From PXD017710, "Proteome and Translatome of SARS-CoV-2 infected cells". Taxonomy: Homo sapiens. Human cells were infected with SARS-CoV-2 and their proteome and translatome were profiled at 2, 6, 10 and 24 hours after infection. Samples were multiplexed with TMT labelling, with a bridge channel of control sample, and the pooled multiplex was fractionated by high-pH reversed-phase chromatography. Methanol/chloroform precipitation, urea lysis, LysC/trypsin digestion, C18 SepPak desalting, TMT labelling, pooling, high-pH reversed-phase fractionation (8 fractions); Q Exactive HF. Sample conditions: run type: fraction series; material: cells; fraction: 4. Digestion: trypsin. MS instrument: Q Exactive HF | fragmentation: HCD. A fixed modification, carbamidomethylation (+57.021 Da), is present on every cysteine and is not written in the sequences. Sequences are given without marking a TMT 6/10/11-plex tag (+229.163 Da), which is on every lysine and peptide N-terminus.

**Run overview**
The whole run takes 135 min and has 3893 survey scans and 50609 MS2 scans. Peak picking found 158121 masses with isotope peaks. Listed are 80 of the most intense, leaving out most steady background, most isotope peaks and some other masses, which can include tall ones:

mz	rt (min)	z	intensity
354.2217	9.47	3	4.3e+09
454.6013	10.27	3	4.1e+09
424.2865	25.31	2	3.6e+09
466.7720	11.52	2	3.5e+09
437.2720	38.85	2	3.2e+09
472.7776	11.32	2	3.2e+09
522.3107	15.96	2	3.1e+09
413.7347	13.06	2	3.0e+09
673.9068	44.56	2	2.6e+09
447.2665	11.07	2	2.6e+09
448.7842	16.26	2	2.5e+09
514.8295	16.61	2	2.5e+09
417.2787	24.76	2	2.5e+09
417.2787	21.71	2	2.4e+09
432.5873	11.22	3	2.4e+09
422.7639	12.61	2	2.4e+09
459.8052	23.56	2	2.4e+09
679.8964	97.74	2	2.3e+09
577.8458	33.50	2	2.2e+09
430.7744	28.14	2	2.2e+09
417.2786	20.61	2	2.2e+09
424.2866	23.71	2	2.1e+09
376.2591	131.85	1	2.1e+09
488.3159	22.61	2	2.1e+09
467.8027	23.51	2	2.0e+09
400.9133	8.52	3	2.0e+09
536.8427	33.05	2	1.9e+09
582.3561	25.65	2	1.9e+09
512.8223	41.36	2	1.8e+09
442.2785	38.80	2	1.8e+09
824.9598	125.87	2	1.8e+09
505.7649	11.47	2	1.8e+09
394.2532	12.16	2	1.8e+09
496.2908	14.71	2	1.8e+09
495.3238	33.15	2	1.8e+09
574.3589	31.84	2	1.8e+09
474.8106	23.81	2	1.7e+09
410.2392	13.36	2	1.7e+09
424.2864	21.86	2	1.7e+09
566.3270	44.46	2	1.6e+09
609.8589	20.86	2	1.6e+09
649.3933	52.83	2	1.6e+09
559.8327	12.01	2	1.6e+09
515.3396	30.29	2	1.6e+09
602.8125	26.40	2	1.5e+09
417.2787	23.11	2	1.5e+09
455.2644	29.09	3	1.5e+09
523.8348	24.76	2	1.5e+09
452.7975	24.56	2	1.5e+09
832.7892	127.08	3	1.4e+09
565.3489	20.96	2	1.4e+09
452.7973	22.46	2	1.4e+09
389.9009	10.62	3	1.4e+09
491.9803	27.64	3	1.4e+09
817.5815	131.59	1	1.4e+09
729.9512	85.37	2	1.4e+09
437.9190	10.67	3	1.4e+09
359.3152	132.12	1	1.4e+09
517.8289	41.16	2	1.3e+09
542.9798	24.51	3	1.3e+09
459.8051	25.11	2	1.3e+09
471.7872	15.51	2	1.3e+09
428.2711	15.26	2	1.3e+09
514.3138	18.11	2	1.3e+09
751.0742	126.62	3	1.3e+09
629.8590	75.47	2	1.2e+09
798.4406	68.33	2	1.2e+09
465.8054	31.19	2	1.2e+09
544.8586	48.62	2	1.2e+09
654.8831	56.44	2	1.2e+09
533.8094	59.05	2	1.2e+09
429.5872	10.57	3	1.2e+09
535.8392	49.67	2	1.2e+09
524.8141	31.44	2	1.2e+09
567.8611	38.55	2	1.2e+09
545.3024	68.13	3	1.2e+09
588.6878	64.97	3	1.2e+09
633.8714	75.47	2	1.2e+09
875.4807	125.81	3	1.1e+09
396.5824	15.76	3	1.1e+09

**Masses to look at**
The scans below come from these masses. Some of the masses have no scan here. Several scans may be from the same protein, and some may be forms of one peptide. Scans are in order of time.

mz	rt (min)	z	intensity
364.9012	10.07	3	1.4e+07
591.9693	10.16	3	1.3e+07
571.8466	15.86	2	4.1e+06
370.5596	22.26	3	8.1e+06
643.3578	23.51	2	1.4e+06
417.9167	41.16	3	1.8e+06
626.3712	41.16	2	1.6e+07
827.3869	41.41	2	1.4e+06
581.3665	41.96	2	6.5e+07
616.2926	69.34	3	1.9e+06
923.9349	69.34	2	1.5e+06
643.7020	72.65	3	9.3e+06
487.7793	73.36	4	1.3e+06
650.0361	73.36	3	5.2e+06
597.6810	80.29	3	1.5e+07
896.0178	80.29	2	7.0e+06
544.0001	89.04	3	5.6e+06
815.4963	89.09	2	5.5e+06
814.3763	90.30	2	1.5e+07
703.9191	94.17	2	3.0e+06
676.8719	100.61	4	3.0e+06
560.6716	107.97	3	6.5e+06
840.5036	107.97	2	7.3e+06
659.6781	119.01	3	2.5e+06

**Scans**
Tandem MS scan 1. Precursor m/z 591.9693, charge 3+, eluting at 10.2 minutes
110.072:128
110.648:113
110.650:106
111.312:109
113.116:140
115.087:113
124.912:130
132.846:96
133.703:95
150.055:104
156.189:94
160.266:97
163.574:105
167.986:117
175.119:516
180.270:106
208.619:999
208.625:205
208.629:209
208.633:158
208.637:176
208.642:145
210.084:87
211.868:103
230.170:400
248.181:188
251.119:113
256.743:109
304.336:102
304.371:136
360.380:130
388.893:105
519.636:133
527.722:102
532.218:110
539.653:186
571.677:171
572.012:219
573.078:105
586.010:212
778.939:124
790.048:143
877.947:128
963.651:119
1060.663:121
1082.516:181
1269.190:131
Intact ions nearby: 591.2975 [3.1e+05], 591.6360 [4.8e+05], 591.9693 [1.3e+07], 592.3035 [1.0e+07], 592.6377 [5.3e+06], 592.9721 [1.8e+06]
Suggested sequence: no peptide assigned

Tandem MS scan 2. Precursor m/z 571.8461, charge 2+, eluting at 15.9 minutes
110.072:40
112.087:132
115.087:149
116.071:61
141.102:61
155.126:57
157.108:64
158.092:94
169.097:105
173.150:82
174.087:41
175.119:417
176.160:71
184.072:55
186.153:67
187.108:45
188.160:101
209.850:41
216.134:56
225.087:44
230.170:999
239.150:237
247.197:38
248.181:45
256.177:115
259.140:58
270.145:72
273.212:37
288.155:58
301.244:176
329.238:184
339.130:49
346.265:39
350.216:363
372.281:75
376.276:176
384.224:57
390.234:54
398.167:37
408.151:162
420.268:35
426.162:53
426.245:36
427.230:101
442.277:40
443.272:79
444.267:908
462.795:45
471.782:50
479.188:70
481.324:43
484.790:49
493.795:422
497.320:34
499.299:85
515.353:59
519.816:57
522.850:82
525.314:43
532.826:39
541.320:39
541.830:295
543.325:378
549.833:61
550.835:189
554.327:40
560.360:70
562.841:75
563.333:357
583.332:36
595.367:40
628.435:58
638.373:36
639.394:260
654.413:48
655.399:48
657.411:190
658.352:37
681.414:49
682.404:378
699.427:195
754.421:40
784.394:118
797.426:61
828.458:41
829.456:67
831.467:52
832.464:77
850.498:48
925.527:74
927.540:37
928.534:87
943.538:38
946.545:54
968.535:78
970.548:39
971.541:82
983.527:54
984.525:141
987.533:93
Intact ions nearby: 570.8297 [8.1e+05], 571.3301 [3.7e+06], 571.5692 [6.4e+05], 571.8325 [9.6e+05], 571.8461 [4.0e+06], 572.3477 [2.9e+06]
Suggested sequence: VDVRPATR
Confidence: 85%
Other possibilities: none close
Source protein: Cleavage and polyadenylation specificity factor subunit 7 (CPSF7, Q8N684)
Matched peaks: 112.087 (immonium R-NH3), 157.108 (y1-H2O), 158.092 (y1-NH3), 175.119 (y1), 230.170 (tag ion), 259.140 (y2-NH3), 270.145 (int. PAT), 301.244 (a1), 329.238 (b1), 350.216 (b4^2), 390.234 (b5-NH3^2), 426.245 (y4-H2O), 427.230 (y4-NH3), 444.267 (b2), 484.790 (b7^2), 525.314 (b3-H2O), 543.325 (b3), 562.841 (precursor-H2O^2), 563.333 (precursor-NH3^2), 583.332 (y5-NH3), 681.414 (b4-H2O), 682.404 (b4-NH3), 699.427 (b4), 797.426 (y7-NH3), 850.498 (b6-NH3)

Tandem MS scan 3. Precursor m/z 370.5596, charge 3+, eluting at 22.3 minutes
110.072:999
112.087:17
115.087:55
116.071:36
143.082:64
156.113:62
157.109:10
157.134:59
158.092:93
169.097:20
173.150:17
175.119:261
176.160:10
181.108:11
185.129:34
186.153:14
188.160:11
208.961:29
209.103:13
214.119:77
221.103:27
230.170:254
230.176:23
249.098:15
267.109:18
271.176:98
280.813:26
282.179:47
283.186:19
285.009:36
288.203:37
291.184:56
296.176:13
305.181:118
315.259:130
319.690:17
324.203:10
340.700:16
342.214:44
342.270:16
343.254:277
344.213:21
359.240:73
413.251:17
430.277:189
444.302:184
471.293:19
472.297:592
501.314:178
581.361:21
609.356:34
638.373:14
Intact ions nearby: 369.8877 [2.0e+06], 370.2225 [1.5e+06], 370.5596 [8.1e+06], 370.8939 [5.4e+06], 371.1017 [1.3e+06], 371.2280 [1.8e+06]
Suggested sequence: LEHAAALR
Confidence: 99%
Other possibilities: none close
Source protein: GRIP1-associated protein 1 (GRIPAP1, Q4V328)
Matched peaks: 110.072 (immonium H), 112.087 (immonium R-NH3), 115.087 (int. AA-CO), 143.082 (int. AA), 157.109 (y1-H2O), 157.134 (int. AL-CO), 158.092 (y1-NH3), 175.119 (y1), 181.108 (int. HA-CO), 185.129 (int. AL), 209.103 (int. HA), 214.119 (int. AAA), 230.170 (tag ion), 249.098 (int. EH-H2O), 267.109 (int. EH), 271.176 (y2-NH3), 288.203 (y2), 296.176 (b3-H2O^2), 305.181 (b3^2), 315.259 (a1), 319.690 (y6^2), 340.700 (b4^2), 342.214 (y3-NH3), 343.254 (b1), 359.240 (y3), 413.251 (y4-NH3), 430.277 (y4), 444.302 (a2), 472.297 (b2), 501.314 (y5), 581.361 (a3), 609.356 (b3), 638.373 (y6)

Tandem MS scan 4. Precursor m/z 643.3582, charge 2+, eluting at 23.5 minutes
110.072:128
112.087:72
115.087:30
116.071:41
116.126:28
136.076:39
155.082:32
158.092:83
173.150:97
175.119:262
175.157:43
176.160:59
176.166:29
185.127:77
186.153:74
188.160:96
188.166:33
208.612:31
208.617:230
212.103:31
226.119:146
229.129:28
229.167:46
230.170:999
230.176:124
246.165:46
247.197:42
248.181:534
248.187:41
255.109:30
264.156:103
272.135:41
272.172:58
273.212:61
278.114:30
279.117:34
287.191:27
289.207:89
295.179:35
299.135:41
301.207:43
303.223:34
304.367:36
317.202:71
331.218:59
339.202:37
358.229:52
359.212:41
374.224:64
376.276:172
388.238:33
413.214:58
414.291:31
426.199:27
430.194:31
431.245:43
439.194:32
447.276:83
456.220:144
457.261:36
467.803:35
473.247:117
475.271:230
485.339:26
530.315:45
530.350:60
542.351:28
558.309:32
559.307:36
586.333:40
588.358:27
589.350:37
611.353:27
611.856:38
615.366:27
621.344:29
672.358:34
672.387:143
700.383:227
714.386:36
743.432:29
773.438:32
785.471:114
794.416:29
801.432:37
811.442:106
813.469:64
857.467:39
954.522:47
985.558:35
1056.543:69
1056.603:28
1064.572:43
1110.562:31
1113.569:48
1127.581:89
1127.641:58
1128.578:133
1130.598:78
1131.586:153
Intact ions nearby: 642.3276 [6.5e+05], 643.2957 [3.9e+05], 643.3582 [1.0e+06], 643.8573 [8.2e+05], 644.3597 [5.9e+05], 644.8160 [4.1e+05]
Suggested sequence: SGTPQLPSNR
Confidence: 99%
Other possibilities: none close
Source protein: Isoform 2 of Galectin-8 (LGALS8, O00214-2)
Matched peaks: 112.087 (immonium R-NH3), 158.092 (y1-NH3), 175.119 (y1), 230.170 (tag ion), 272.135 (y2-NH3), 289.207 (a1), 299.135 (int. PSN), 317.202 (b1), 339.202 (int. PQL), 374.224 (b2), 447.276 (a3), 456.220 (y4-NH3), 457.261 (b3-H2O), 473.247 (y4), 475.271 (b3), 586.333 (y5), 672.387 (a5), 700.383 (b5), 714.386 (y6), 785.471 (a6), 794.416 (y7-NH3), 811.442 (y7), 813.469 (b6)

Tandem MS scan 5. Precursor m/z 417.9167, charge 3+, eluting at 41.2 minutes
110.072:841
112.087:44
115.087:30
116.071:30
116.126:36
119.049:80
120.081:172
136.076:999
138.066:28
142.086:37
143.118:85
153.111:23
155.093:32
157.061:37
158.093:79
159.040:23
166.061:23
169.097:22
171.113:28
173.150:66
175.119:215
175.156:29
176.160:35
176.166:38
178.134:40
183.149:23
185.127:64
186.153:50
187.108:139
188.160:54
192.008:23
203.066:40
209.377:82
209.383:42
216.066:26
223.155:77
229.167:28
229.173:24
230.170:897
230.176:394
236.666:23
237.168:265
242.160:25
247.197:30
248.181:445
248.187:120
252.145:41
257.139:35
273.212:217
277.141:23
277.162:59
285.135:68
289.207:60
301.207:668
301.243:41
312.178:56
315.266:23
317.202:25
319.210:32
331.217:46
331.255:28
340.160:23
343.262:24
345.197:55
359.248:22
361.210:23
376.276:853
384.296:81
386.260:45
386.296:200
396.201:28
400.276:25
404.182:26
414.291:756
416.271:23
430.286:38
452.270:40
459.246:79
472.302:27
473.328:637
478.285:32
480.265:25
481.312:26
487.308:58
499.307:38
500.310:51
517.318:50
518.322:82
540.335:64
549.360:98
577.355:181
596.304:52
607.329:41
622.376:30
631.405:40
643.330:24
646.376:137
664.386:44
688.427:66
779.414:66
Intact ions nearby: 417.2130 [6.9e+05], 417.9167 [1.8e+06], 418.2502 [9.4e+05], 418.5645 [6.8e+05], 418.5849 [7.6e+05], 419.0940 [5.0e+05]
Suggested sequence: ALYSDPK
Confidence: 98%
Other possibilities: none close
Source protein: Retinoid-inducible serine carboxypeptidase (SCPEP1, Q9HB40)
Matched peaks: 136.076 (immonium Y), 203.066 (int. SD), 230.170 (tag ion), 237.168 (y2^2), 273.212 (a1), 301.207 (b1), 359.248 (y1-NH3), 376.276 (y1), 386.296 (a2), 414.291 (b2), 473.328 (y2), 549.360 (a3), 577.355 (b3), 646.376 (b4-H2O), 664.386 (b4), 779.414 (b5)

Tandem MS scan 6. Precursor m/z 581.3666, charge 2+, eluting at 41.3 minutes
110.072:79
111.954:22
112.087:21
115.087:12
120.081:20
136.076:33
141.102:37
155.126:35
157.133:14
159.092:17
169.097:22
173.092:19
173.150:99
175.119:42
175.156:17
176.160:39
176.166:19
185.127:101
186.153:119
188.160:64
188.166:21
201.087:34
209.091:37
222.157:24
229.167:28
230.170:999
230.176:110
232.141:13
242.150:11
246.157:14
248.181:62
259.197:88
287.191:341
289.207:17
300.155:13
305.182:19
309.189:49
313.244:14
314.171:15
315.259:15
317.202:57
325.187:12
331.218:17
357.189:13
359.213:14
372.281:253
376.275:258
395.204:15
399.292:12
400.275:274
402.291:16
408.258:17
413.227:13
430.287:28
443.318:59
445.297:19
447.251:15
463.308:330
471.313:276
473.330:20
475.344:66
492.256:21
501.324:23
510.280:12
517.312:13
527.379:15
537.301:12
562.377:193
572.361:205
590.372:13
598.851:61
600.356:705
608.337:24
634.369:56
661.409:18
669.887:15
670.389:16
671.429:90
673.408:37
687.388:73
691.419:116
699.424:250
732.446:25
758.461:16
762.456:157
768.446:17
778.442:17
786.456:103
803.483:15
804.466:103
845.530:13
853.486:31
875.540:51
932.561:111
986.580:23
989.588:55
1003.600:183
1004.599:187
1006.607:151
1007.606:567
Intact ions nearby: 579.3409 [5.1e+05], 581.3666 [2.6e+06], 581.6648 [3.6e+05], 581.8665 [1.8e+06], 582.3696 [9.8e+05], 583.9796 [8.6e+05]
Suggested sequence: GLAEVSK
Confidence: 99%
Other possibilities: none close
Source protein: Retinoid-inducible serine carboxypeptidase (SCPEP1, Q9HB40)
Matched peaks: 157.133 (int. LA-CO), 173.092 (int. AE-CO), 185.127 (int. LA), 201.087 (int. AE), 230.170 (tag ion), 259.197 (a1), 287.191 (b1), 300.155 (int. AEV), 314.171 (int. LAE), 372.281 (a2), 376.275 (y1), 400.275 (b2), 443.318 (a3), 445.297 (y2-H2O), 463.308 (y2), 471.313 (b3), 562.377 (y3), 572.361 (precursor-H2O^2), 600.356 (b4), 671.429 (a5), 673.408 (y4-H2O), 691.419 (y4), 699.424 (b5), 758.461 (a6), 762.456 (y5), 768.446 (b6-H2O), 786.456 (b6), 875.540 (y6)

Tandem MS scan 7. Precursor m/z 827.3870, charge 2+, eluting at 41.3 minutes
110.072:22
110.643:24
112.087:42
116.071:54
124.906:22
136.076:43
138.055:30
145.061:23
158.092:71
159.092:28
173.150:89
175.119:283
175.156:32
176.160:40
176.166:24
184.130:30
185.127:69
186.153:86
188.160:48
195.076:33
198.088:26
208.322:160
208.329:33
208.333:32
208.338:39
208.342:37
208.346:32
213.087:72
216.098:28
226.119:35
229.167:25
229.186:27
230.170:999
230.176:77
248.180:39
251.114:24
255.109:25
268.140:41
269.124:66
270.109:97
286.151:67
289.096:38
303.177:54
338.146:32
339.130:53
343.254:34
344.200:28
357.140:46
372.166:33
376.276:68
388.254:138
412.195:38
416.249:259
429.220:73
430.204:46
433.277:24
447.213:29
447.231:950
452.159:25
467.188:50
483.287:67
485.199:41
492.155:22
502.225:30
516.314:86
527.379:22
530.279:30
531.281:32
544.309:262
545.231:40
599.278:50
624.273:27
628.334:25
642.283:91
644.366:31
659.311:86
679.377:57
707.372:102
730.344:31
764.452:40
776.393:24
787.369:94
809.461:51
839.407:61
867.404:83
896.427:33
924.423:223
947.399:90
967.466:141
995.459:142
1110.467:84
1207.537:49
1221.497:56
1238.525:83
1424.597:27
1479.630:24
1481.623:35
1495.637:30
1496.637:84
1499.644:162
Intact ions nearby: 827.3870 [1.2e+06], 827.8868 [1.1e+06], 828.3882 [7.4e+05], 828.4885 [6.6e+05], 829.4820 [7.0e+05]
Suggested sequence: WQYCGAPDGSQR
Confidence: 99%
Other possibilities: none close
Source protein: DNA-directed RNA polymerase I subunit RPA49 (POLR1E, Q9GZS1)
Matched peaks: 112.087 (immonium R-NH3), 136.076 (immonium Y), 145.061 (int. GS), 158.092 (y1-NH3), 159.092 (immonium W), 175.119 (y1), 198.088 (int. SQ-H2O), 213.087 (int. PD), 216.098 (int. SQ), 226.119 (int. GAP), 230.170 (tag ion), 270.109 (int. PDG), 286.151 (y2-NH3), 289.096 (int. CGA), 303.177 (y2), 357.140 (int. PDGS), 388.254 (a1), 416.249 (b1), 429.220 (y4-H2O), 430.204 (y4-NH3), 447.231 (y4), 452.159 (int. QYC), 485.199 (int. PDGSQ), 516.314 (a2), 544.309 (b2), 545.231 (y5-NH3), 642.283 (y6-NH3), 659.311 (y6), 679.377 (a3), 707.372 (b3), 730.344 (y7), 787.369 (y8), 839.407 (a4), 867.404 (b4), 896.427 (a5), 924.423 (b5), 947.399 (y9), 967.466 (a6), 995.459 (b6), 1110.467 (y10), 1207.537 (b8), 1221.497 (y11-NH3), 1238.525 (y11)

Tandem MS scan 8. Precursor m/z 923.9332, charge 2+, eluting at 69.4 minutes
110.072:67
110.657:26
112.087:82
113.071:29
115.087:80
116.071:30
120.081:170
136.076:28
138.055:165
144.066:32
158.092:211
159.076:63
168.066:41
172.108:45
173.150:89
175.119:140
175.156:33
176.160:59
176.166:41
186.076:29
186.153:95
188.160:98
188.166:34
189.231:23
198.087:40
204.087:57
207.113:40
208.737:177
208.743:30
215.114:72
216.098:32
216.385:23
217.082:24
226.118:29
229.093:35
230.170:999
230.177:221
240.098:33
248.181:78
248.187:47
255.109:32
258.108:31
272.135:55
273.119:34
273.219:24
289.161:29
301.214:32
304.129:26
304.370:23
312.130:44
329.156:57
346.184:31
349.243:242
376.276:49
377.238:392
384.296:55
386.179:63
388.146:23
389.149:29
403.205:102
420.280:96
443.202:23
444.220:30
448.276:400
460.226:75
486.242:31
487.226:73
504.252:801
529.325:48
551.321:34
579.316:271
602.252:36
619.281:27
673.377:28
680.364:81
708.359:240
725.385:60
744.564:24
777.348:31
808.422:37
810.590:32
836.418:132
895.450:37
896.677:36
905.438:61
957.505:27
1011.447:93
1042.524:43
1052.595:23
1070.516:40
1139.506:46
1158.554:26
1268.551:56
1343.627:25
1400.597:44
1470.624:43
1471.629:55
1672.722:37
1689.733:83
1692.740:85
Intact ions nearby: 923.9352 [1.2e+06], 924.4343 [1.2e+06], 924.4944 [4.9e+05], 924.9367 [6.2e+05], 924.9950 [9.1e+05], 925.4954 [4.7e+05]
Suggested sequence: FAMEQSFSADTGGGGR
Confidence: 99%
Other possibilities: none close
Source protein: E3 ubiquitin-protein ligase UBR4 (UBR4, Q5T4S7)
Matched peaks: 112.087 (immonium R-NH3), 120.081 (immonium F), 158.092 (y1-NH3), 159.076 (int. SA), 175.119 (y1), 198.087 (int. QS-H2O), 215.114 (y2-NH3), 216.098 (int. QS), 217.082 (int. DT), 229.093 (int. GGGG), 230.170 (tag ion), 240.098 (int. EQ-H2O), 258.108 (int. EQ), 272.135 (y3-NH3), 273.119 (int. TGGG), 289.161 (y3), 329.156 (y4-NH3), 346.184 (y4), 349.243 (a1), 377.238 (b1), 386.179 (y5-NH3), 389.149 (int. MEQ), 403.205 (y5), 420.280 (a2), 448.276 (b2), 486.242 (y6-H2O), 487.226 (y6-NH3), 504.252 (y6), 551.321 (a3), 579.316 (b3), 602.252 (y7-NH3), 619.281 (y7), 680.364 (a4), 708.359 (b4), 777.348 (y9), 808.422 (a5), 836.418 (b5), 905.438 (b6-H2O), 1011.447 (y11), 1042.524 (a7), 1070.516 (b7), 1139.506 (y12), 1268.551 (y13), 1470.624 (y15), 1471.629 (y15 iso1)

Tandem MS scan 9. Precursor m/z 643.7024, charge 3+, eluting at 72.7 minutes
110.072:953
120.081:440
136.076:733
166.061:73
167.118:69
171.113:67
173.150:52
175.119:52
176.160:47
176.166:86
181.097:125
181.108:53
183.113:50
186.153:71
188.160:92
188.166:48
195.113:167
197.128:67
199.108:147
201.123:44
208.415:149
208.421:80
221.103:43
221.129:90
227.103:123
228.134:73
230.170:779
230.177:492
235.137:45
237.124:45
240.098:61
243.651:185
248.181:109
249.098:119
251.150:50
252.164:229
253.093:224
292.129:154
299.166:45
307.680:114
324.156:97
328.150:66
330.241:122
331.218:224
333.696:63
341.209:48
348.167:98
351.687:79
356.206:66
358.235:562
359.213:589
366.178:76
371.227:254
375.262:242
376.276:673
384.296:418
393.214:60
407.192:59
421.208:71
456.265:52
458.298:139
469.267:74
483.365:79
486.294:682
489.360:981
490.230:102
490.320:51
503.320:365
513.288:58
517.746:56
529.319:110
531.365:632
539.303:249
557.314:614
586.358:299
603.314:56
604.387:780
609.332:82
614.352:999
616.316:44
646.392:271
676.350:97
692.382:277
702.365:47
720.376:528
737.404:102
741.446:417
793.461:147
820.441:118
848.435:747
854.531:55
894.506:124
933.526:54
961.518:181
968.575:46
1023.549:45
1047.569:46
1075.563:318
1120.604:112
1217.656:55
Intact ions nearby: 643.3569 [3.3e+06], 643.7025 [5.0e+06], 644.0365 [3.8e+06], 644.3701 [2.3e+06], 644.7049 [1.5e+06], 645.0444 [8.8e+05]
Suggested sequence: EPTYQLNIHDIK
Confidence: 99%
Other possibilities: none close
Source protein: E3 ubiquitin-protein ligase UBR4 (UBR4, Q5T4S7)
Matched peaks: 110.072 (immonium H), 136.076 (immonium Y), 171.113 (int. PT-CO), 181.097 (int. PT-H2O), 199.108 (int. PT), 228.134 (int. LN), 230.170 (tag ion), 251.150 (int. IH), 253.093 (int. HD), 292.129 (int. YQ), 331.218 (a1), 359.213 (b1), 366.178 (int. IHD), 371.227 (y4^2), 376.276 (y1), 456.265 (b2), 489.360 (y2), 490.230 (int. PTYQ), 529.319 (a3), 539.303 (b3-H2O), 557.314 (b3), 603.314 (int. PTYQL), 604.387 (y3), 692.382 (a4), 702.365 (b4-H2O), 720.376 (b4), 741.446 (y4), 820.441 (a5), 848.435 (b5), 854.531 (y5), 933.526 (a6), 961.518 (b6), 968.575 (y6), 1047.569 (a7), 1075.563 (b7)

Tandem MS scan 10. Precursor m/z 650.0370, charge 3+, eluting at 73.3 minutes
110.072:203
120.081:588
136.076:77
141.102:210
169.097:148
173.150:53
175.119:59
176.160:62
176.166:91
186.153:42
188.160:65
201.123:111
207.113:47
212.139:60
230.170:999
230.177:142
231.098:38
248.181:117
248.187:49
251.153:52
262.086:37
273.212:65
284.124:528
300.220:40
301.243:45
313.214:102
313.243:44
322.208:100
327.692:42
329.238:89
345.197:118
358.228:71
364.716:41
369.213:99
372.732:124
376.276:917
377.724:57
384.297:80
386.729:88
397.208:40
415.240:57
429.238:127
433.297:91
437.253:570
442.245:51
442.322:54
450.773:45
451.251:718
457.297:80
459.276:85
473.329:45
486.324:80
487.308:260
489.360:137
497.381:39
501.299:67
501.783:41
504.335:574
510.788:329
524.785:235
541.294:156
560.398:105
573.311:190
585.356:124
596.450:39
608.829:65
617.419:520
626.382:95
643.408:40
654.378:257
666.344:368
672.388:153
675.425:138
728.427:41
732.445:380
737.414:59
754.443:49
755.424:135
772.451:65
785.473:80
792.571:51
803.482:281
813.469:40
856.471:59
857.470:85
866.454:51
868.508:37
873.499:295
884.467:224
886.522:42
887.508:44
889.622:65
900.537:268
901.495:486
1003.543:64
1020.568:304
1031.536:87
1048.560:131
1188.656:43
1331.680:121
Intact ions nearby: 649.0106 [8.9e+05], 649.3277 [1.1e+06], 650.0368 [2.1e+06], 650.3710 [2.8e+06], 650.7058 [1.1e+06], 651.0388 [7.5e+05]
Suggested sequence: DRGLTEFPADLQK
Confidence: 99%
Other possibilities: none close
Source protein: Leucine-rich repeat-containing protein 57 (LRRC57, Q8N9N7)
Matched peaks: 120.081 (immonium F), 141.102 (int. PA-CO), 169.097 (int. PA), 230.170 (tag ion), 231.098 (int. TE), 251.153 (b2^2), 284.124 (int. PAD), 327.692 (b4-NH3^2), 345.197 (b1), 376.276 (y1), 377.724 (b5-H2O^2), 386.729 (b5^2), 397.208 (int. PADL), 442.245 (b6-H2O^2), 450.773 (y6^2), 451.251 (b6^2), 486.324 (y2-H2O), 487.308 (y2-NH3), 501.299 (b2), 504.335 (y2), 524.785 (b7^2), 541.294 (b3-NH3), 573.311 (b8^2), 608.829 (b9^2), 617.419 (y3), 654.378 (b4-NH3), 666.344 (b10^2), 732.445 (y4), 754.443 (b5-H2O), 755.424 (b5-NH3), 772.451 (b5), 785.473 (y5-H2O), 803.482 (y5), 873.499 (a6), 884.467 (b6-NH3), 900.537 (y6), 901.495 (b6), 1020.568 (a7), 1031.536 (b7-NH3), 1048.560 (b7), 1331.680 (b10)

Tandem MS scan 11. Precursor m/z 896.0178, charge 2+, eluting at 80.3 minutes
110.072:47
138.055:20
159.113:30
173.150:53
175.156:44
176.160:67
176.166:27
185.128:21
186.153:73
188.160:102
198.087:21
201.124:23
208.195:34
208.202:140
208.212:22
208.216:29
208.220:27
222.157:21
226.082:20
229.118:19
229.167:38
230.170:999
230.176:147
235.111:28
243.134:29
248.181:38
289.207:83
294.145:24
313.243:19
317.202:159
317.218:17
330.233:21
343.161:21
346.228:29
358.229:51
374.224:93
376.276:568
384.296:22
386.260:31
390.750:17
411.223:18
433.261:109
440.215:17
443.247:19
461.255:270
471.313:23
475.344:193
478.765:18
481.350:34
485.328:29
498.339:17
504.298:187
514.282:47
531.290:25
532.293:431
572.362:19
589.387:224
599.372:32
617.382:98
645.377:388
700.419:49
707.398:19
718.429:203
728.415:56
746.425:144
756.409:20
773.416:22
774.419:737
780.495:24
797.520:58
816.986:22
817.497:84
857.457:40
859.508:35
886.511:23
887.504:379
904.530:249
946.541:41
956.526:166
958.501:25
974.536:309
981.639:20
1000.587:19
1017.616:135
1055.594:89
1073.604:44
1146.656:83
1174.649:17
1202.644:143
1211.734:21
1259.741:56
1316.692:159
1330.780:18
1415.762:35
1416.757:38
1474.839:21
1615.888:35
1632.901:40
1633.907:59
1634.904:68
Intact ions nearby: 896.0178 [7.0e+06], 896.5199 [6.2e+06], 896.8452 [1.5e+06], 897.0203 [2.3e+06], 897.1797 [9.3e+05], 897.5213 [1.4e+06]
Suggested sequence: SGSALELSVENVK
Confidence: 99%
Other possibilities: none close
Source protein: Protein phosphatase 1B (PPM1B, O75688)
Matched peaks: 185.128 (int. AL), 201.124 (int. LS), 229.118 (int. VE), 230.170 (tag ion), 243.134 (int. LE), 289.207 (a1), 317.202 (b1), 343.161 (int. VEN), 346.228 (a2), 374.224 (b2), 376.276 (y1), 433.261 (a3), 443.247 (b3-H2O), 461.255 (b3), 475.344 (y2), 504.298 (a4), 514.282 (b4-H2O), 532.293 (b4), 572.362 (y3-NH3), 589.387 (y3), 617.382 (a5), 645.377 (b5), 700.419 (y4-H2O), 718.429 (y4), 746.425 (a6), 756.409 (b6-H2O), 774.419 (b6), 817.497 (y5), 859.508 (a7), 886.511 (y6-H2O), 887.504 (b7), 904.530 (y6), 946.541 (a8), 956.526 (b8-H2O), 974.536 (b8), 1000.587 (y7-NH3), 1017.616 (y7), 1055.594 (b9-H2O), 1073.604 (b9), 1146.656 (y8), 1174.649 (a10), 1202.644 (b10), 1259.741 (y9), 1316.692 (b11), 1330.780 (y10), 1415.762 (b12), 1416.757 (b12 iso1), 1474.839 (y12)

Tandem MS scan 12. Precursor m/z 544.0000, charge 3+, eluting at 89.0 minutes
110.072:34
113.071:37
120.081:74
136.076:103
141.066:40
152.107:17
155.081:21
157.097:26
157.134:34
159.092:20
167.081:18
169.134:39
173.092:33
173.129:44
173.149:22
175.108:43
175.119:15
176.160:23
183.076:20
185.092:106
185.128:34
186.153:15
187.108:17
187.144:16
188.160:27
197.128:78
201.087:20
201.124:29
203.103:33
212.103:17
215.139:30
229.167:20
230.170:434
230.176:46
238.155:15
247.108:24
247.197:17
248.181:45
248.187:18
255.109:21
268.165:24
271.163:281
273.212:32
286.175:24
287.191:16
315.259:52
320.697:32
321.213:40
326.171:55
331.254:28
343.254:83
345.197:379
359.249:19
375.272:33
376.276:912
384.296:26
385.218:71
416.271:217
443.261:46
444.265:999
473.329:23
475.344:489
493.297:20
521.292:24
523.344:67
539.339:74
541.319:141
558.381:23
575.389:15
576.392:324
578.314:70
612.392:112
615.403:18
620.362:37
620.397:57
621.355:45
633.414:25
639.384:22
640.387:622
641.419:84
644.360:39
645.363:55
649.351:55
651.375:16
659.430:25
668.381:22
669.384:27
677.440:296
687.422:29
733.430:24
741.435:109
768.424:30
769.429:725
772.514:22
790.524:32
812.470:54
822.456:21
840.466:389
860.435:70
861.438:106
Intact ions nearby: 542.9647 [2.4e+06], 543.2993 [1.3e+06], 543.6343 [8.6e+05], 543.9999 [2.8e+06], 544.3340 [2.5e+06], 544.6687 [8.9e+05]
Suggested sequence: DVPVEALTTVK
Confidence: 99%
Other possibilities: none close
Source protein: E3 ubiquitin-protein ligase UBR4 (UBR4, Q5T4S7)
Matched peaks: 157.134 (int. AL-CO), 169.134 (int. VP-CO), 173.092 (int. EA-CO), 173.129 (int. TV-CO), 175.108 (int. TT-CO), 183.076 (int. EA-H2O), 185.092 (int. TT-H2O), 185.128 (int. AL), 187.144 (int. LT-CO), 197.128 (int. VP), 201.087 (int. EA), 201.124 (int. TV), 203.103 (int. TT), 215.139 (int. LT), 230.170 (tag ion), 268.165 (int. ALT-H2O), 286.175 (int. ALT), 326.171 (int. PVE), 345.197 (b1), 359.249 (y1-NH3), 376.276 (y1), 416.271 (a2), 444.265 (b2), 475.344 (y2), 541.319 (b3), 558.381 (y3-H2O), 576.392 (y3), 612.392 (a4), 640.387 (b4), 659.430 (y4-H2O), 677.440 (y4), 741.435 (a5), 769.429 (b5), 772.514 (y5-H2O), 790.524 (y5), 812.470 (a6), 822.456 (b6-H2O), 840.466 (b6)

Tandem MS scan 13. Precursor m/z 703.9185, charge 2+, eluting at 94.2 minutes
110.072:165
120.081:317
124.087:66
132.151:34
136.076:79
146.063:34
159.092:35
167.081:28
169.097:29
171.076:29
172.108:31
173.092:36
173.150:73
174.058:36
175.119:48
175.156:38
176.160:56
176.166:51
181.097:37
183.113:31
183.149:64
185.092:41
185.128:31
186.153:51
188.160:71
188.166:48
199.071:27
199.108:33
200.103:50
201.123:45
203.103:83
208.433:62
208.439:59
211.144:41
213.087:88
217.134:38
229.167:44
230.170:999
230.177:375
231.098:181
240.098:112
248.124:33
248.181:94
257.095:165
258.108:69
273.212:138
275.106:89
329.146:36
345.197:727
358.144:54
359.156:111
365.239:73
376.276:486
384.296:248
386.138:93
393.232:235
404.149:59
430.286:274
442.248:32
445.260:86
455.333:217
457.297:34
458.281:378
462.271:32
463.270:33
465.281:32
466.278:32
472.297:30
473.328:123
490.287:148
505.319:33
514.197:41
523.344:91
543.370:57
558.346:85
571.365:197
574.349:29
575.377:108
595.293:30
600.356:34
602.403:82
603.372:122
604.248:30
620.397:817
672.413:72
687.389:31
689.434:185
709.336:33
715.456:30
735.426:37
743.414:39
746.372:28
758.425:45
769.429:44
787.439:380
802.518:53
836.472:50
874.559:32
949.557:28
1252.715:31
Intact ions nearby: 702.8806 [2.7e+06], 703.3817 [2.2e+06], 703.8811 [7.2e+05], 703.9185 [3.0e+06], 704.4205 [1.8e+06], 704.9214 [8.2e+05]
Suggested sequence: DIITDPFK
Confidence: 99%
Other possibilities: none close
Source protein: Arsenite methyltransferase (AS3MT, Q9HBK9)
Matched peaks: 120.081 (immonium F), 230.170 (tag ion), 345.197 (b1), 376.276 (y1), 430.286 (a2), 458.281 (b2), 466.278 (y6-H2O^2), 523.344 (y2), 543.370 (a3), 571.365 (b3), 603.372 (y3-NH3), 620.397 (y3), 672.413 (b4), 735.426 (y4), 769.429 (b5-H2O), 787.439 (b5), 836.472 (y5), 949.557 (y6)

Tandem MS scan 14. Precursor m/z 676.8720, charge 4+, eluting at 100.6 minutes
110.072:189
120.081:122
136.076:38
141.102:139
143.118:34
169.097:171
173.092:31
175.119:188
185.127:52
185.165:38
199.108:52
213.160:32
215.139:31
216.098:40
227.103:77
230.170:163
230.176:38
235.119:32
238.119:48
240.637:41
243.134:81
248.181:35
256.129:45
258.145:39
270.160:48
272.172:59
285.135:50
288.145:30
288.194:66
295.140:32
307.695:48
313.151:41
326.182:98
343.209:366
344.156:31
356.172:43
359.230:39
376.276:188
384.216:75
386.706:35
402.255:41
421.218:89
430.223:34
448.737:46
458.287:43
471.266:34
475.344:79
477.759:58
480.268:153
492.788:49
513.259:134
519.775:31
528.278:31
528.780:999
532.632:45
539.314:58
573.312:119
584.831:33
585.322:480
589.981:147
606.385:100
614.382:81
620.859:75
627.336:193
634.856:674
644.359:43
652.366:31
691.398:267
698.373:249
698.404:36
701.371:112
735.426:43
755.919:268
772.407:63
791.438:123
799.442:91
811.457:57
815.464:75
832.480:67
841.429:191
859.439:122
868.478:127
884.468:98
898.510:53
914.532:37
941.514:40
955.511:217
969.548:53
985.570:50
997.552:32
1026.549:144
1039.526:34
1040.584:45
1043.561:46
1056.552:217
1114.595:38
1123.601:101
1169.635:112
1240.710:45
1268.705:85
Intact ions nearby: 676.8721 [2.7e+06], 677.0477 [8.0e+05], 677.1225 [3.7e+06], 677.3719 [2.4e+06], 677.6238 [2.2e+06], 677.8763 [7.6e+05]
Suggested sequence: IRDTPEDIVLEAPASGLAFHPAR
Confidence: 99%
Other possibilities: none close
Source protein: WD repeat-containing protein 55 (WDR55, Q9H6Y2)
Matched peaks: 110.072 (immonium H), 120.081 (immonium F), 141.102 (int. AP-CO), 169.097 (int. AP), 175.119 (y1), 185.127 (int. LA), 185.165 (int. IV-CO), 199.108 (int. TP), 213.160 (int. IV), 215.139 (int. LE-CO), 216.098 (int. ASG), 227.103 (int. PE), 230.170 (tag ion), 235.119 (int. HP), 238.119 (int. PAS-H2O), 240.637 (y4^2), 243.134 (int. LE), 256.129 (int. PAS), 258.145 (int. SGL), 285.135 (int. FH), 307.695 (b3^2), 313.151 (int. PASG), 326.182 (y3-NH3), 343.209 (y3), 356.172 (int. AFH), 471.266 (b6^2), 480.268 (y4), 519.775 (b7-H2O^2), 528.780 (b7^2), 585.322 (b8^2), 614.382 (b3), 627.336 (y5), 634.856 (b9^2), 691.398 (b10^2), 698.373 (y6), 698.404 (b4-NH3), 755.919 (b11^2), 791.438 (b12^2), 811.457 (y7), 868.478 (y8), 955.511 (y9), 1026.549 (y10), 1039.526 (b7-NH3), 1056.552 (b7), 1123.601 (y11), 1169.635 (b8), 1240.710 (a9), 1268.705 (b9)

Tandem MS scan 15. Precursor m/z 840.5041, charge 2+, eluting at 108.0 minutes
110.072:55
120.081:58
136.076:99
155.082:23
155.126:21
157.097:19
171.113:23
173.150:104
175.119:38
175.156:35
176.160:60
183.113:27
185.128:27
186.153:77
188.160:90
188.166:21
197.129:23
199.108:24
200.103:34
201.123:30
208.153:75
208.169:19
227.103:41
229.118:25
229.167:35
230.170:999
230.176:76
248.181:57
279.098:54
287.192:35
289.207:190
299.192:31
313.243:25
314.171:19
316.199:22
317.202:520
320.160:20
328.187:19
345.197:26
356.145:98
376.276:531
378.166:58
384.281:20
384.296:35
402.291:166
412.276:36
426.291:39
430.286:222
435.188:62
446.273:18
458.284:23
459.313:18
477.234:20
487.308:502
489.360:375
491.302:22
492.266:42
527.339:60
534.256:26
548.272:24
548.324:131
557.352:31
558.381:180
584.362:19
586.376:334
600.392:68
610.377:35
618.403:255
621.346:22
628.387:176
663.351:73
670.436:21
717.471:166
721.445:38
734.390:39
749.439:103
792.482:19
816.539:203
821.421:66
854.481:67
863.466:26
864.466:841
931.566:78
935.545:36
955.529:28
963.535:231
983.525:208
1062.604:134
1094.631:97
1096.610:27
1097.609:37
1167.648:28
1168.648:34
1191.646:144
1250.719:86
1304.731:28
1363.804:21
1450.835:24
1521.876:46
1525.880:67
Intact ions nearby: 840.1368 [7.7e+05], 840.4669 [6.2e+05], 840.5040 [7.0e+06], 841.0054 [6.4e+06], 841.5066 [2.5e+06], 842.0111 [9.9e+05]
Suggested sequence: SIGVYDVVELK
Confidence: 99%
Other possibilities: none close
Source protein: Cleavage and polyadenylation specificity factor subunit 7 (CPSF7, Q8N684)
Matched peaks: 136.076 (immonium Y), 157.097 (int. GV), 171.113 (int. IG), 201.123 (int. VE-CO), 229.118 (int. VE), 230.170 (tag ion), 279.098 (int. YD), 289.207 (a1), 314.171 (int. DVV), 317.202 (b1), 320.160 (int. GVY), 328.187 (int. VVE), 376.276 (y1), 378.166 (int. VYD), 402.291 (a2), 412.276 (b2-H2O), 430.286 (b2), 435.188 (int. GVYD), 459.313 (a3), 477.234 (int. VYDV), 487.308 (b3), 489.360 (y2), 558.381 (a4), 586.376 (b4), 600.392 (y3-H2O), 618.403 (y3), 717.471 (y4), 721.445 (a5), 749.439 (b5), 816.539 (y5), 864.466 (b6), 931.566 (y6), 935.545 (a7), 963.535 (b7), 1062.604 (b8), 1094.631 (y7), 1191.646 (b9), 1250.719 (y9), 1304.731 (b10), 1363.804 (y10)

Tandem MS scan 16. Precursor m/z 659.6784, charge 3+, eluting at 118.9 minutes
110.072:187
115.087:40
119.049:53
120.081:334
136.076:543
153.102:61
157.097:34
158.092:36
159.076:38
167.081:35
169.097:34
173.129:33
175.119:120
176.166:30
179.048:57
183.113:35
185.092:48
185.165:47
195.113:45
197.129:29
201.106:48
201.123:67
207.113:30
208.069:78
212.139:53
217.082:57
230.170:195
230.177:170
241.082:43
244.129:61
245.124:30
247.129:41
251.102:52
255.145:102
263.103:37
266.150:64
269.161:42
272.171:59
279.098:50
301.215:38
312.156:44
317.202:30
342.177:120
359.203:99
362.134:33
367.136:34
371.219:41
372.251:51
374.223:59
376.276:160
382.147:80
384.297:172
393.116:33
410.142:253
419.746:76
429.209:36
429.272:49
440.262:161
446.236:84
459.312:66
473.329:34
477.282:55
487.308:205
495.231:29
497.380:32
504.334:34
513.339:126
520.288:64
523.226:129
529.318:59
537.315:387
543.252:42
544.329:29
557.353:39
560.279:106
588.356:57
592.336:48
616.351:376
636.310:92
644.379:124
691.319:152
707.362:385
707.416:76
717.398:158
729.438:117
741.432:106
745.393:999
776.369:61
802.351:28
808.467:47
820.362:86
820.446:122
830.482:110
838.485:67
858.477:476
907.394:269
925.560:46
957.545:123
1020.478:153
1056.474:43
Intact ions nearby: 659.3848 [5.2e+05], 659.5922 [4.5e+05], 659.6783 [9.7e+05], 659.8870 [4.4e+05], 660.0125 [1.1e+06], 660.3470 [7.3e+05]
Suggested sequence: SGLEELVLSEMNSPSR
Confidence: 99%
Other possibilities: none close
Source protein: GRIP1-associated protein 1 (GRIPAP1, Q4V328)
Matched peaks: 158.092 (y1-NH3), 175.119 (y1), 230.170 (tag ion), 245.124 (y2-NH3), 317.202 (b1), 342.177 (y3-NH3), 359.203 (y3), 374.223 (b2), 429.209 (y4-NH3), 446.236 (y4), 459.312 (a3), 487.308 (b3), 543.252 (y5-NH3), 560.279 (y5), 588.356 (a4), 616.351 (b4), 691.319 (y6), 717.398 (a5), 745.393 (b5), 802.351 (y7-H2O), 820.362 (y7), 830.482 (a6), 858.477 (b6), 907.394 (y8), 957.545 (b7), 1020.478 (y9)

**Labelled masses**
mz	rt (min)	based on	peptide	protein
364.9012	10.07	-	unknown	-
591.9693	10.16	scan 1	unknown	-
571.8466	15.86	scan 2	VDVRPATR	CPSF7
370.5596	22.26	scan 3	LEHAAALR	GRIPAP1
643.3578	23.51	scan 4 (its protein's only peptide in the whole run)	SGTPQLPSNR	LGALS8 (rests on one peptide)
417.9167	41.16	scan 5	ALYSDPK	SCPEP1
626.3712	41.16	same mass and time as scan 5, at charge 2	ALYSDPK	SCPEP1
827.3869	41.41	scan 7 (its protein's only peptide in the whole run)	WQYCGAPDGSQR	POLR1E (rests on one peptide)
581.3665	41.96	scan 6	GLAEVSK	SCPEP1
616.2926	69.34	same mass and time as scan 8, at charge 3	FAMEQSFSADTGGGGR	UBR4
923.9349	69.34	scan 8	FAMEQSFSADTGGGGR	UBR4
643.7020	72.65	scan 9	EPTYQLNIHDIK	UBR4
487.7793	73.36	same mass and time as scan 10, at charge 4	DRGLTEFPADLQK	LRRC57
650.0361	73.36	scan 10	DRGLTEFPADLQK	LRRC57
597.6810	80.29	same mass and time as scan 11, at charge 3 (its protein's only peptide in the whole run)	SGSALELSVENVK	PPM1B (rests on one peptide)
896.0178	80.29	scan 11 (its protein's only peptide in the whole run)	SGSALELSVENVK	PPM1B (rests on one peptide)
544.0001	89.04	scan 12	DVPVEALTTVK	UBR4
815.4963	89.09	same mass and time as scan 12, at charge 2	DVPVEALTTVK	UBR4
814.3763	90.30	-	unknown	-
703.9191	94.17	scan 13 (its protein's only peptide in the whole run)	DIITDPFK	AS3MT (rests on one peptide)
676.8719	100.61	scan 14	IRDTPEDIVLEAPASGLAFHPAR	WDR55
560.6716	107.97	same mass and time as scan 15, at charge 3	SIGVYDVVELK	CPSF7
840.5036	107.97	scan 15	SIGVYDVVELK	CPSF7
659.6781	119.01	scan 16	SGLEELVLSEMNSPSR	GRIPAP1

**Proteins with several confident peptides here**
- Scans 2 and 15: 2 peptides of Cleavage and polyadenylation specificity factor subunit 7 (CPSF7, Q8N684). These scans cover residues 104-114 and 155-162 of its 471 residues.
- Scans 3 and 16: 2 peptides of GRIP1-associated protein 1 (GRIPAP1, Q4V328). These scans cover residues 304-311 and 643-658 of its 841 residues.
- Scans 5 and 6: 2 peptides of Retinoid-inducible serine carboxypeptidase (SCPEP1, Q9HB40). These scans cover residues 226-232 and 401-407 of its 452 residues.
- Scans 8, 9 and 12: 3 peptides of E3 ubiquitin-protein ligase UBR4 (UBR4, Q5T4S7). These scans cover residues 4036-4046, 4951-4962 and 4968-4983 of its 5183 residues.